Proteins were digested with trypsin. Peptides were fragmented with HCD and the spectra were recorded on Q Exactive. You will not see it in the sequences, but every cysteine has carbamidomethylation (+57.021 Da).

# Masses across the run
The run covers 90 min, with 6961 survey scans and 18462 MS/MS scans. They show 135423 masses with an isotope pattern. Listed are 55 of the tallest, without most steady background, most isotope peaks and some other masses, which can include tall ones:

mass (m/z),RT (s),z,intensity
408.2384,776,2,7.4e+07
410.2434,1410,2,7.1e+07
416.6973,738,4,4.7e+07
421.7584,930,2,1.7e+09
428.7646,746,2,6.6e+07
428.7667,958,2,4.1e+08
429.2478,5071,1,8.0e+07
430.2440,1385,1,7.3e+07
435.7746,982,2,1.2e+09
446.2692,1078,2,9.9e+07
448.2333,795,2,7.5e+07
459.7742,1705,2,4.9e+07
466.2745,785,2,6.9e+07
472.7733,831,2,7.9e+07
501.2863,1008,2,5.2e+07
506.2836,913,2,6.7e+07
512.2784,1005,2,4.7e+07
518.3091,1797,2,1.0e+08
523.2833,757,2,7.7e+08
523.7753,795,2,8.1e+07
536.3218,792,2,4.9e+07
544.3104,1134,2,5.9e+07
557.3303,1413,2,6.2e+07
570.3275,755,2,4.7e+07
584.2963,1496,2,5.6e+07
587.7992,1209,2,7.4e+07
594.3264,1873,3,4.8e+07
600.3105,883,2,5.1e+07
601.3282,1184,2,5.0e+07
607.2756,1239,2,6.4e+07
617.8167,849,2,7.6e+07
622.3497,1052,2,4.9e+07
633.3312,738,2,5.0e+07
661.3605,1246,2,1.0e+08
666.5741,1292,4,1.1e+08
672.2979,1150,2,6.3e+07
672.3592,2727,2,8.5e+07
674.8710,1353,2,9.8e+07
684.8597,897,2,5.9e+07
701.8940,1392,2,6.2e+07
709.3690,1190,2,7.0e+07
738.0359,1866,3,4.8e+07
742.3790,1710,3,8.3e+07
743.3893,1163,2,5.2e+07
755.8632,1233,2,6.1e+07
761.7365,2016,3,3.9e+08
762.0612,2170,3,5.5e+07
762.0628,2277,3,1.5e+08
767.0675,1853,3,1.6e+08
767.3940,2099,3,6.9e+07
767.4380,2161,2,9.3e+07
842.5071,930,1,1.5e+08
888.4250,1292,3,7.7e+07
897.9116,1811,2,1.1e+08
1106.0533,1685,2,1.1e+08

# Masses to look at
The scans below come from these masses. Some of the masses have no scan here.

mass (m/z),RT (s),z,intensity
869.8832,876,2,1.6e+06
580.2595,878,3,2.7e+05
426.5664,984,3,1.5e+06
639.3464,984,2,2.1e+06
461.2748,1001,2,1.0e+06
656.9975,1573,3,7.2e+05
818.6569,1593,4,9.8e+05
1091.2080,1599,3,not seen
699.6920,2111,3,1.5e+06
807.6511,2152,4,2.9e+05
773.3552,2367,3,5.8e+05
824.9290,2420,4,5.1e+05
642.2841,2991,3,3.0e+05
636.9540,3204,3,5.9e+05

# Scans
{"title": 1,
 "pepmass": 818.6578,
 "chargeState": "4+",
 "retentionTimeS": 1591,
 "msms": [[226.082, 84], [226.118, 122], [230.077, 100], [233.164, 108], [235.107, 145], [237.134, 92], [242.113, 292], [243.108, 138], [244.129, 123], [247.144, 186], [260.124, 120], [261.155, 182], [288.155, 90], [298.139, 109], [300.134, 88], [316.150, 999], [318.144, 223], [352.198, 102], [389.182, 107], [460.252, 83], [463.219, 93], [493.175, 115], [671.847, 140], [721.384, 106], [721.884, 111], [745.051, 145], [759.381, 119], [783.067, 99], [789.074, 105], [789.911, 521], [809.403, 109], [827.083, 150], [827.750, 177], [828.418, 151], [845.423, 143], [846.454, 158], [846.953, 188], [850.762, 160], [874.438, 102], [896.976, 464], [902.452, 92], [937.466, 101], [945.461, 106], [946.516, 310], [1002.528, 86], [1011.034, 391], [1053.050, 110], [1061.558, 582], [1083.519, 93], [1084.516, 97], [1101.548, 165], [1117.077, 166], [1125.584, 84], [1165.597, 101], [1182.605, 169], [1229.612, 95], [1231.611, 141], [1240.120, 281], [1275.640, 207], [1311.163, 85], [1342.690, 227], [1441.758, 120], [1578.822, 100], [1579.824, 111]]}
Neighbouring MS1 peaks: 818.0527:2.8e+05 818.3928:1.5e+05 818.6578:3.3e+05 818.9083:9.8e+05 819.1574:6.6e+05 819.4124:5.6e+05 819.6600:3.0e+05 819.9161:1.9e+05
Putative peptide: SEVFSTAADNQTEVTIHVLQGERPMAAQNK, probability 0.99
Interpreted peaks: 230.077 [int. DN], 235.107 [int. FS], 237.134 [int. HV], 242.113 [int. STA-H2O], 243.108 [int. NQ], 244.129 [y2-NH3], 247.144 [int. VF], 260.124 [int. STA], 261.155 [y2], 288.155 [a3], 298.139 [b3-H2O], 316.150 [b3], 352.198 [int. TIH], 460.252 [y4], 463.219 [b4], 671.847 [y12++], 721.384 [y13++], 721.884 [y13++ M+1], 759.381 [y7], 789.911 [y14++], 827.083 [y22+++], 846.454 [y15++], 846.953 [y15++ M+1], 850.762 [y23+++], 874.438 [y24+++], 896.976 [y16++], 946.516 [y17++], 1002.528 [y18-NH3++], 1011.034 [y18++], 1053.050 [y19-NH3++], 1061.558 [y19++], 1084.516 [y10-NH3], 1101.548 [y10], 1117.077 [y20-NH3++], 1125.584 [y20++], 1182.605 [y21++], 1229.612 [y11], 1231.611 [y22-NH3++], 1240.120 [y22++], 1275.640 [y23++], 1311.163 [y24++], 1342.690 [y12], 1441.758 [y13], 1578.822 [y14], 1579.824 [y14 M+1]

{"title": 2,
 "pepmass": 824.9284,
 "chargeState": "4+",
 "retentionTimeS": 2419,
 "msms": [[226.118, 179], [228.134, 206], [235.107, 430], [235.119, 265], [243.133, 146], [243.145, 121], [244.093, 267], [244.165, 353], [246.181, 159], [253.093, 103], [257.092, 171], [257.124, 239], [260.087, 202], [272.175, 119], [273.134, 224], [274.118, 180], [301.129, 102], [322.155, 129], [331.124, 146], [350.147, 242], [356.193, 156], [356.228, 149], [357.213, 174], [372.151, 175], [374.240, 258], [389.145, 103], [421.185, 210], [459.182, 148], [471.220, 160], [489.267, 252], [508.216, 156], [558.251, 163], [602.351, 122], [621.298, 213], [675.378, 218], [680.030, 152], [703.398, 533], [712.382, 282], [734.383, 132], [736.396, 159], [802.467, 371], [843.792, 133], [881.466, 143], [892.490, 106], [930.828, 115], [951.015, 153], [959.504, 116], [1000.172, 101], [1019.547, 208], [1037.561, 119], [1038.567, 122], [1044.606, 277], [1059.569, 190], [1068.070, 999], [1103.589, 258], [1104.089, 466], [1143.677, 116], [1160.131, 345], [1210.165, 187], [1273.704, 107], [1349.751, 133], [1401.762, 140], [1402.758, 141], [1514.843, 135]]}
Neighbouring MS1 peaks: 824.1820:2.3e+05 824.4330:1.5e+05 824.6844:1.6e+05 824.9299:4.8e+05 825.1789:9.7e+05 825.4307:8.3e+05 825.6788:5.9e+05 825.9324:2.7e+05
Putative peptide: AYWSDGAQVLAPHDTGIIEEVNKVTIDQVK, probability 0.99
Interpreted peaks: 228.134 [int. QV], 235.107 [b2], 235.119 [int. PH], 243.133 [int. IE], 243.145 [int. NK], 244.093 [int. DQ], 246.181 [y2], 253.093 [int. HD], 257.124 [int. GAQ], 260.087 [int. SDG], 274.118 [int. WS], 322.155 [int. YW-CO], 331.124 [int. SDGA], 350.147 [int. YW], 356.193 [int. GAQV], 356.228 [y3-H2O], 357.213 [y3-NH3], 372.151 [int. DGAQ], 374.240 [y3], 389.145 [int. WSD], 421.185 [b3], 489.267 [y4], 508.216 [b4], 602.351 [y5], 621.298 [int. PHDTGI], 680.030 [y18+++], 703.398 [y6], 712.382 [y19+++], 802.467 [y7], 951.015 [y17++], 959.504 [y27+++], 1019.547 [y18++], 1044.606 [y9], 1068.070 [y19++], 1103.589 [y20++], 1104.089 [y20++ M+1], 1143.677 [y10], 1160.131 [y21++], 1273.704 [y23++], 1401.762 [y12], 1402.758 [y12 M+1], 1514.843 [y13]

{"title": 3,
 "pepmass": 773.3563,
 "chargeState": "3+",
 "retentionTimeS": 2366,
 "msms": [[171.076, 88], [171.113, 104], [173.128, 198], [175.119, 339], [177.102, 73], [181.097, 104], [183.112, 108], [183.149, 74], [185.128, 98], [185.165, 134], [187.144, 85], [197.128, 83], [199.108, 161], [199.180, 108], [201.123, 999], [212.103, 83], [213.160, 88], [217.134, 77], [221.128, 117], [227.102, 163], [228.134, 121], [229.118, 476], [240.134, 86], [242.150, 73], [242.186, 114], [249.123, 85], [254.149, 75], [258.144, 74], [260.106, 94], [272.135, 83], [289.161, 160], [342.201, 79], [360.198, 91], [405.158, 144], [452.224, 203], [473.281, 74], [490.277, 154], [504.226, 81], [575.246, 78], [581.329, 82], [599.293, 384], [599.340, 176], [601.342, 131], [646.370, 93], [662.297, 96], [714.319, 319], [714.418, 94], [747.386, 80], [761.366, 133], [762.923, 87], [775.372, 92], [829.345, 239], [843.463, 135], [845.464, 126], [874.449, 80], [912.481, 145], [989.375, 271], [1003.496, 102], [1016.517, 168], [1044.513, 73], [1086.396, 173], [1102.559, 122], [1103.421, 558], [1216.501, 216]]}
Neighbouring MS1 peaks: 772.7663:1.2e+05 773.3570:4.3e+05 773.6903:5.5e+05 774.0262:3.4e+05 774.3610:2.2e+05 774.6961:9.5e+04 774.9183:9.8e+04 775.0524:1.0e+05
Putative peptide: DIIKEPFCVINCDDFYNR, probability 0.99
Interpreted peaks: 175.119 [y1], 185.165 [int. VI-CO], 199.108 [int. EP-CO], 201.123 [a2], 213.160 [int. VI], 227.102 [int. EP], 228.134 [int. IN], 229.118 [b2], 240.134 [int. KE-H2O], 242.186 [int. IK], 258.144 [int. KE], 260.106 [int. CV], 272.135 [y2-NH3], 289.161 [y2], 342.201 [b3], 405.158 [int. PFC], 452.224 [y3], 504.226 [int. PFCV], 581.329 [b5-H2O], 599.293 [y4], 599.340 [b5], 714.319 [y5], 829.345 [y6], 843.463 [b7], 989.375 [y7], 1003.496 [b8], 1086.396 [y8-NH3], 1102.559 [b9], 1103.421 [y8], 1216.501 [y9]

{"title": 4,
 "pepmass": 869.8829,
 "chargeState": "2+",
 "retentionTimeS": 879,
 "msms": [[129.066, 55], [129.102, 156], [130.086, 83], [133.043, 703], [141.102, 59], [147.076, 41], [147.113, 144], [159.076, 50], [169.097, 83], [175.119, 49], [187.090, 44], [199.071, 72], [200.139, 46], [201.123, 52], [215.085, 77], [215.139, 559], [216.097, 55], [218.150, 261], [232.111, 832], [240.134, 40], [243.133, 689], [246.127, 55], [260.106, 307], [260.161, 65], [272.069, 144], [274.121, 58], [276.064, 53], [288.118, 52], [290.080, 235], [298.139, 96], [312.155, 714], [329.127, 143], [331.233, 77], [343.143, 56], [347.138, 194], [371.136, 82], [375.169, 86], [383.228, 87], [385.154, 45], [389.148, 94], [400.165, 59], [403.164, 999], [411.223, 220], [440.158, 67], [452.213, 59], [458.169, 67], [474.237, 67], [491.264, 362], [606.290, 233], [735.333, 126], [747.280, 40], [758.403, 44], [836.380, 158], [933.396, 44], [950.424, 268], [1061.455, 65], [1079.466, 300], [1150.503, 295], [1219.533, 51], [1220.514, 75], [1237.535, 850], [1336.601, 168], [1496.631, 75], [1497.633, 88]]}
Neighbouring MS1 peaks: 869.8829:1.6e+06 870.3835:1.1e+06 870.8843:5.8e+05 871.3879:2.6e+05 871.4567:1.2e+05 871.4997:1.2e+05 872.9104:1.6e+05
Putative peptide: IECVSAENTEDCIAK, probability 0.99
Interpreted peaks: 129.102 [y1-H2O], 130.086 [y1-NH3], 133.043 [imm C(cam)], 147.113 [y1], 159.076 [int. SA], 200.139 [y2-H2O], 201.123 [y2-NH3], 215.139 [a2], 216.097 [int. NT], 218.150 [y2], 232.111 [int. CV-CO], 243.133 [b2], 246.127 [int. CI-CO], 260.106 [int. CV], 272.069 [int. EC-H2O], 274.121 [int. CI], 276.064 [int. DC], 288.118 [int. SAE], 290.080 [int. EC], 329.127 [int. CVS-H2O], 331.233 [y3], 347.138 [int. CVS], 371.136 [int. ECV-H2O], 375.169 [a3], 385.154 [b3-H2O], 389.148 [int. ECV], 403.164 [b3], 474.237 [y4-NH3], 491.264 [y4], 606.290 [y5], 735.333 [y6], 836.380 [y7], 933.396 [y8-NH3], 950.424 [y8], 1061.455 [y9-H2O], 1079.466 [y9], 1150.503 [y10], 1219.533 [y11-H2O], 1220.514 [y11-NH3], 1237.535 [y11], 1336.601 [y12], 1496.631 [y13], 1497.633 [y13 M+1]

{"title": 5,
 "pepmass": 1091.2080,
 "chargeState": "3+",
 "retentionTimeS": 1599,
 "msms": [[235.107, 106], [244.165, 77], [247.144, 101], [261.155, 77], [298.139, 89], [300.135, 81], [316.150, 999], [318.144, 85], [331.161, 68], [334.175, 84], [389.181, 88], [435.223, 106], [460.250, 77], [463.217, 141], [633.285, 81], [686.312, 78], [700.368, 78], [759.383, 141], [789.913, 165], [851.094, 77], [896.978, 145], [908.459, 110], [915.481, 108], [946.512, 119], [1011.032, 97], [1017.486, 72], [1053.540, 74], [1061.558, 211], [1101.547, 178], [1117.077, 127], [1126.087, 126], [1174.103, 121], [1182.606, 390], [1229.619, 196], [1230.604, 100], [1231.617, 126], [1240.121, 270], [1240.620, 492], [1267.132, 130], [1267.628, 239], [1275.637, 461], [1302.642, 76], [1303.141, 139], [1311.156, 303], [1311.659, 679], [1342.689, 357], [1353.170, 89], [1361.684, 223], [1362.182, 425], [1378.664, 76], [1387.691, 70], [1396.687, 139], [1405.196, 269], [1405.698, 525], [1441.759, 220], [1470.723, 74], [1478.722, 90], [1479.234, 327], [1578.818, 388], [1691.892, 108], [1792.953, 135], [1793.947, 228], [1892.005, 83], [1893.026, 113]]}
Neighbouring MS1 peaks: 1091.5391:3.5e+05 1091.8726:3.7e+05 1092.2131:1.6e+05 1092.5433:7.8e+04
The same neutral mass as scan 1, in a different charge state and at about the same time. Recurring here: that scan's y16++, y17++, y18++, y19++, y21++, y22++, y23++ and y24++.
Putative peptide: SEVFSTAADNQTEVTIHVLQGERPMAAQNK, probability 0.99
Interpreted peaks: 235.107 [int. FS], 247.144 [int. VF], 261.155 [y2], 298.139 [b3-H2O], 316.150 [b3], 331.161 [int. STAA], 334.175 [int. VFS], 435.223 [a4], 460.250 [y4], 463.217 [b4], 633.285 [b6-H2O], 759.383 [y7], 789.913 [y14++], 896.978 [y16++], 915.481 [y8], 946.512 [y17++], 1011.032 [y18++], 1061.558 [y19++], 1101.547 [y10], 1117.077 [y20-NH3++], 1174.103 [y21-NH3++], 1182.606 [y21++], 1231.617 [y22-NH3++], 1240.121 [y22++], 1240.620 [y22++ M+1], 1267.132 [y23-NH3++], 1267.628 [y23-NH3++ M+1], 1275.637 [y23++], 1302.642 [y24-NH3++], 1303.141 [y24-NH3++ M+1], 1311.156 [y24++], 1311.659 [y24++ M+1], 1342.689 [y12], 1353.170 [y25-NH3++], 1361.684 [y25++], 1362.182 [y25++ M+1], 1396.687 [y26-NH3++], 1405.196 [y26++], 1405.698 [y26++ M+1], 1441.759 [y13], 1478.722 [y27++], 1578.818 [y14], 1691.892 [y15], 1792.953 [y16], 1793.947 [y16 M+1], 1892.005 [y17]

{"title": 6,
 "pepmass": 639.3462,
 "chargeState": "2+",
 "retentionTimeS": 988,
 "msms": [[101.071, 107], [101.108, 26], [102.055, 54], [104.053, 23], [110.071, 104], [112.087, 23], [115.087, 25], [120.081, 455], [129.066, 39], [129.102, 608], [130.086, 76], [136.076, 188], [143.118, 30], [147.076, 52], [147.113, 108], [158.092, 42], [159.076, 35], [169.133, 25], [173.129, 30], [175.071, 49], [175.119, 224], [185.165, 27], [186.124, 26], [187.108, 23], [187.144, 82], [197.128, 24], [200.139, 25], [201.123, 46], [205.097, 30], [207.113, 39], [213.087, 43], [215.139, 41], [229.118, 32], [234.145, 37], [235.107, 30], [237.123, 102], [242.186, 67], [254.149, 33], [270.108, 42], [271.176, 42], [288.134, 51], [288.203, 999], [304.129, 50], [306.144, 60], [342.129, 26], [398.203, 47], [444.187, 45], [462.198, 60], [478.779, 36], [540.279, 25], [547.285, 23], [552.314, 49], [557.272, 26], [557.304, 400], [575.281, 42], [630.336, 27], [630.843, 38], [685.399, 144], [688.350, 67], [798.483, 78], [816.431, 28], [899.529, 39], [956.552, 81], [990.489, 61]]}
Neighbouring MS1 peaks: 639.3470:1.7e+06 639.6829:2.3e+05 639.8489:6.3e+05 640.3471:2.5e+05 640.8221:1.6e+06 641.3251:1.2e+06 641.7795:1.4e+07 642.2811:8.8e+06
Putative peptide: SSFGTLKPGDLR, probability 0.99
Interpreted peaks: 101.108 [imm K], 112.087 [imm R-NH3], 120.081 [imm F], 147.076 [a2], 158.092 [y1-NH3], 159.076 [int. GT], 175.071 [b2], 175.119 [y1], 187.144 [int. TL-CO], 197.128 [int. TL-H2O], 201.123 [int. DL-CO], 205.097 [int. FG], 207.113 [int. SF-CO], 215.139 [int. TL], 229.118 [int. DL], 235.107 [int. SF], 242.186 [int. LK], 270.108 [int. PGD], 271.176 [y2-NH3], 288.134 [int. FGT-H2O], 288.203 [y2], 304.129 [b3-H2O], 306.144 [int. FGT], 398.203 [int. KPGD], 462.198 [b5-H2O], 478.779 [y9++], 540.279 [y5-NH3], 552.314 [y10++], 557.304 [y5], 575.281 [b6-H2O], 630.336 [p-H2O++], 630.843 [p-H2O++ M+1], 685.399 [y6], 798.483 [y7], 899.529 [y8], 956.552 [y9], 990.489 [b10]

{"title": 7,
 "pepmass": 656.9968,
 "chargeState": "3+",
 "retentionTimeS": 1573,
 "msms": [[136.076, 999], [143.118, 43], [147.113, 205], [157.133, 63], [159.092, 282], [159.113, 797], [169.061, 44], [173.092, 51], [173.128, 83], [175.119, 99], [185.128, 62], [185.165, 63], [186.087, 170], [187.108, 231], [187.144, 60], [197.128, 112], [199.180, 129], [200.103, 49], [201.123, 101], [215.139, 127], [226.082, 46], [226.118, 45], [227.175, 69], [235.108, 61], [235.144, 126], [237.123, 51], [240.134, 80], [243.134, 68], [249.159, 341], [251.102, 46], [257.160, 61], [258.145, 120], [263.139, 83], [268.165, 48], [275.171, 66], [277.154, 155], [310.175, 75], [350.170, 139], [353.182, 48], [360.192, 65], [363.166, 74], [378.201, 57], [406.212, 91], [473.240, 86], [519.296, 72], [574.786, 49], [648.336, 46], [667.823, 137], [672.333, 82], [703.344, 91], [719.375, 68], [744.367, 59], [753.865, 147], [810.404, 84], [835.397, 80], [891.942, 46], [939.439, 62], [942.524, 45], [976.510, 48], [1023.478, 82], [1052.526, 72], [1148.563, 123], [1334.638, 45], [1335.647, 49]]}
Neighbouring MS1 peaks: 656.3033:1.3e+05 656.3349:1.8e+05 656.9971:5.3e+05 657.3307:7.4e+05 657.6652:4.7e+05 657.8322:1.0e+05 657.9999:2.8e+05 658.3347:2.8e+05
Putative peptide: SVYLTAWGDEKAEIMQK, probability 0.99
Interpreted peaks: 136.076 [imm Y], 147.113 [y1], 159.092 [imm W], 159.113 [a2], 173.092 [int. TA], 187.108 [b2], 187.144 [int. LT-CO], 197.128 [int. LT-H2O], 215.139 [int. LT], 235.144 [int. VY-CO], 243.134 [int. EI], 249.159 [int. YL-CO], 257.160 [y2-H2O], 258.145 [y2-NH3], 263.139 [int. VY], 275.171 [y2], 277.154 [int. YL], 350.170 [b3], 360.192 [y6++], 378.201 [int. YLT], 406.212 [y3], 519.296 [y4], 574.786 [y10++], 648.336 [y5], 667.823 [y11++], 703.344 [y12++], 719.375 [y6], 753.865 [y13++], 810.404 [y14++], 891.942 [y15++], 976.510 [y8], 1148.563 [y10], 1334.638 [y11], 1335.647 [y11 M+1]

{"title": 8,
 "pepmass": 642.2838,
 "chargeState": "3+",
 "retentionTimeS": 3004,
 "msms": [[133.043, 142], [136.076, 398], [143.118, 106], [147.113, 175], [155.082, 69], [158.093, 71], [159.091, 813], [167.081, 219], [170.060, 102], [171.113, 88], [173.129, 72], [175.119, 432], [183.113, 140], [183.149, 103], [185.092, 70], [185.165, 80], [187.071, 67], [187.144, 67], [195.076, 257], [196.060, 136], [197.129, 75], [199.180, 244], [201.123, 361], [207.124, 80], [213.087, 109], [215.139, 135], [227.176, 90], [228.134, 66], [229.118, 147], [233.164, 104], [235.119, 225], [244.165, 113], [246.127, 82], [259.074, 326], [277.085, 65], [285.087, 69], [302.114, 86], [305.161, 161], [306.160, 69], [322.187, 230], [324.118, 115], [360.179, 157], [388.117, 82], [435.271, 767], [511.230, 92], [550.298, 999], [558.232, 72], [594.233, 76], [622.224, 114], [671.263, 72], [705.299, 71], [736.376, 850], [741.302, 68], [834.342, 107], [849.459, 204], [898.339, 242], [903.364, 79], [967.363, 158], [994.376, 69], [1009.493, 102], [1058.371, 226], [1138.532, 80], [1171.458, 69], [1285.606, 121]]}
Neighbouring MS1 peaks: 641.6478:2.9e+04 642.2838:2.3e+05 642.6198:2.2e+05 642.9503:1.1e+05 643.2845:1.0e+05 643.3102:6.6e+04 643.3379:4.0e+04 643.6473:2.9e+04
Putative peptide: EM[Oxidation]EPHFECLWDLFR, probability 0.99
Interpreted peaks: 133.043 [imm C(cam)], 158.093 [y1-NH3], 159.091 [imm W], 175.119 [y1], 201.123 [int. DL-CO], 207.124 [int. PH-CO], 213.087 [b2-CH4SO], 229.118 [int. DL], 235.119 [int. PH], 259.074 [b2-H2O], 277.085 [b2], 302.114 [int. WD], 305.161 [y2-NH3], 322.187 [y2], 360.179 [y5-NH3++], 388.117 [b3-H2O], 435.271 [y3], 511.230 [int. EPHF], 550.298 [y4], 622.224 [b5-H2O], 671.263 [int. PHFEC], 736.376 [y5], 849.459 [y6], 898.339 [b7-H2O], 1009.493 [y7], 1058.371 [b8-H2O], 1138.532 [y8], 1171.458 [b9-H2O], 1285.606 [y9]

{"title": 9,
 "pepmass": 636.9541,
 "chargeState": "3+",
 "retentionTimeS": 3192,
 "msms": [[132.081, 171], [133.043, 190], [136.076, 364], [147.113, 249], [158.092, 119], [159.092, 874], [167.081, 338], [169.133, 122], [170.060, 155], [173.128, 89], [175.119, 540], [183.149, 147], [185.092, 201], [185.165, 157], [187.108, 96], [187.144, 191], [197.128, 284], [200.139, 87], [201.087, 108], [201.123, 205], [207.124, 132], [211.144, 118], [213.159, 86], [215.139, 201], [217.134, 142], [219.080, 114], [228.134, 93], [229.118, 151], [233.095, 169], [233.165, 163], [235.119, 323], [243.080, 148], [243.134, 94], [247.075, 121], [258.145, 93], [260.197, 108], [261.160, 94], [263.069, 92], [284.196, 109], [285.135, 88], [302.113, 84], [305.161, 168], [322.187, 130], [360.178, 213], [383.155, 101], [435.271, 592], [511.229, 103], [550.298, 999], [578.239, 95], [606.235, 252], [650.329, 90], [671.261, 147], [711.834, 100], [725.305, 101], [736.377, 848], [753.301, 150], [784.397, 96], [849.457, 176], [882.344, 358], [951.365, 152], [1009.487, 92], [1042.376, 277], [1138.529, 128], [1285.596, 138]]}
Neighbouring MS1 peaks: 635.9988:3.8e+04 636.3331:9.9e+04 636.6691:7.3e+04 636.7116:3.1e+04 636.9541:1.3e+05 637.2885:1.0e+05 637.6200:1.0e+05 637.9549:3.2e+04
Compared with scan 8, the neutral mass is about 15.99 Da lighter. Shared peaks include scan 8's y2, y3, y4, y5, y6, y7, y8 and y9.
Putative peptide: EMEPHFECLWDLFR, probability 0.99
Interpreted peaks: 133.043 [imm C(cam)], 158.092 [y1-NH3], 159.092 [imm W], 175.119 [y1], 201.123 [int. DL-CO], 207.124 [int. PH-CO], 229.118 [int. DL], 233.095 [a2], 233.165 [int. LF-CO], 235.119 [int. PH], 243.080 [b2-H2O], 261.160 [int. LF], 285.135 [int. HF], 302.113 [int. WD], 305.161 [y2-NH3], 322.187 [y2], 360.178 [y5-NH3++], 435.271 [y3], 511.229 [int. EPHF], 550.298 [y4], 606.235 [b5-H2O], 671.261 [int. PHFEC], 711.834 [y10++], 736.377 [y5], 753.301 [b6-H2O], 849.457 [y6], 882.344 [b7-H2O], 1009.487 [y7], 1042.376 [b8-H2O], 1138.529 [y8], 1285.596 [y9]

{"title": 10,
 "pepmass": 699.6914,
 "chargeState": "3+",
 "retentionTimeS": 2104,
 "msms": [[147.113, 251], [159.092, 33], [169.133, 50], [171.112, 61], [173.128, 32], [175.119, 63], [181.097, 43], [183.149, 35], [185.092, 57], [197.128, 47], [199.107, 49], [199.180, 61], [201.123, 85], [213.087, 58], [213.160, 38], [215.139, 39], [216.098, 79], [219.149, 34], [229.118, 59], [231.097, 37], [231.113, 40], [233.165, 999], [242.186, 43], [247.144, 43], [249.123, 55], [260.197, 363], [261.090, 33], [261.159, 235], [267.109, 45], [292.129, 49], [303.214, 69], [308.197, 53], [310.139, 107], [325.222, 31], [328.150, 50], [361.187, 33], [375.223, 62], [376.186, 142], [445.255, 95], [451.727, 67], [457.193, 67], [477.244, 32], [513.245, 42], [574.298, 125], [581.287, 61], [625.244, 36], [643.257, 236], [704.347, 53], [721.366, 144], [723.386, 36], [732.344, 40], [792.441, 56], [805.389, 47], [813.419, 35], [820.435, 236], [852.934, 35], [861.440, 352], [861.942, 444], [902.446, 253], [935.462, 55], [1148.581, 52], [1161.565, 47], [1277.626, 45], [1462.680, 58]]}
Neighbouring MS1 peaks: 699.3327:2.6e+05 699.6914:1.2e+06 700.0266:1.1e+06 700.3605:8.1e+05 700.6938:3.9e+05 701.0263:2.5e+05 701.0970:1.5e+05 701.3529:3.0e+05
Putative peptide: FLDPPLHEFVPTEEADIK, probability 0.99
Interpreted peaks: 147.113 [y1], 169.133 [int. VP-CO], 171.112 [int. PT-CO], 181.097 [int. PT-H2O], 185.092 [int. DP-CO], 197.128 [int. VP], 199.107 [int. PT], 201.123 [int. LD-CO], 213.087 [int. DP], 219.149 [int. FV-CO], 229.118 [int. LD], 231.097 [int. TE], 233.165 [a2], 242.186 [y2-H2O], 247.144 [int. FV], 260.197 [y2], 261.159 [b2], 267.109 [int. HE], 308.197 [int. PPL], 310.139 [int. DPP], 328.150 [int. PTE], 375.223 [y3], 376.186 [b3], 445.255 [int. PPLH], 451.727 [y8++], 457.193 [int. PTEE], 477.244 [int. PLHE], 513.245 [int. HEFV], 574.298 [int. PPLHE], 643.257 [int. PTEEAD], 704.347 [y6], 721.366 [int. PPLHEF], 723.386 [int. PLHEFV], 792.441 [a7], 805.389 [y7], 820.435 [b7], 861.440 [y15++], 861.942 [y15++ M+1], 902.446 [y8], 1148.581 [y10], 1277.626 [y11]

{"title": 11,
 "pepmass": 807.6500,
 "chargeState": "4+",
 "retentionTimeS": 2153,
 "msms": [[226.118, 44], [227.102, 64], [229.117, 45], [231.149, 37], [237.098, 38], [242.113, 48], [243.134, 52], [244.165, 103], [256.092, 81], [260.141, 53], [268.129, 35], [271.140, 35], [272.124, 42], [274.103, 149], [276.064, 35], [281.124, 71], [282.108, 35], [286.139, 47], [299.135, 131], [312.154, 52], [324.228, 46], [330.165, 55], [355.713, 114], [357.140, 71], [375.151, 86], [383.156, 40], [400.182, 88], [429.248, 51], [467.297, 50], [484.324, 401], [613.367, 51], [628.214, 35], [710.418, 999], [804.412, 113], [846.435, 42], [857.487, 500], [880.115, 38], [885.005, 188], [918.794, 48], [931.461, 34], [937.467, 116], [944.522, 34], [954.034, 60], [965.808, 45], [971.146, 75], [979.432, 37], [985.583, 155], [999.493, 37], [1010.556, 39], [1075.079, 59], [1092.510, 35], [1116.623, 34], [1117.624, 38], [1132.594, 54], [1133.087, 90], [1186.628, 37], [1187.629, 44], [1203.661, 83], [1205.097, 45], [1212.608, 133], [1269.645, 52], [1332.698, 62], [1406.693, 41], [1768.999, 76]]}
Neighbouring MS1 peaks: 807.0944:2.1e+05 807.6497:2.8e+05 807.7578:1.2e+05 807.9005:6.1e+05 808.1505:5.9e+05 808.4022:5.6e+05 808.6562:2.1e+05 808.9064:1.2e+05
Putative peptide: NTTTGDTLCDENHPIILESMKFPEPVIR, probability 0.99
Interpreted peaks: 227.102 [int. PE], 243.134 [int. LE], 256.092 [int. TGD-H2O], 260.141 [int. MK], 274.103 [int. TGD], 276.064 [int. CD], 299.135 [b3-H2O], 312.154 [int. DTL-H2O], 324.228 [int. PII], 330.165 [int. DTL], 355.713 [y6++], 375.151 [int. TTGD], 400.182 [b4-H2O], 429.248 [y7++], 467.297 [y4-NH3], 484.324 [y4], 613.367 [y5], 710.418 [y6], 846.435 [y21+++], 857.487 [y7], 880.115 [y22+++], 885.005 [y15++], 937.467 [y24+++], 944.522 [y16-H2O++], 971.146 [y25+++], 985.583 [y8], 1010.556 [y17++], 1075.079 [y18++], 1116.623 [y9], 1117.624 [y9 M+1], 1132.594 [y19++], 1133.087 [y19++ M+1], 1186.628 [y10-NH3], 1187.629 [y10-NH3 M+1], 1203.661 [y10], 1212.608 [y20++], 1332.698 [y11], 1768.999 [y15]

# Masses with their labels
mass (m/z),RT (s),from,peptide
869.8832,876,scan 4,IECVSAENTEDCIAK
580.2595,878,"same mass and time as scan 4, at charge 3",IECVSAENTEDCIAK
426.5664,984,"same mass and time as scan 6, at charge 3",SSFGTLKPGDLR
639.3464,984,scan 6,SSFGTLKPGDLR
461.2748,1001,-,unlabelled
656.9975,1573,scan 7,SVYLTAWGDEKAEIMQK
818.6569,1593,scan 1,SEVFSTAADNQTEVTIHVLQGERPMAAQNK
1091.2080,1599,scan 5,SEVFSTAADNQTEVTIHVLQGERPMAAQNK
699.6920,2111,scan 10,FLDPPLHEFVPTEEADIK
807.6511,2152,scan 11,NTTTGDTLCDENHPIILESMKFPEPVIR
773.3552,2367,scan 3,DIIKEPFCVINCDDFYNR
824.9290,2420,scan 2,AYWSDGAQVLAPHDTGIIEEVNKVTIDQVK
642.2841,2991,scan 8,EM[Oxidation]EPHFECLWDLFR
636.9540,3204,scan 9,EMEPHFECLWDLFR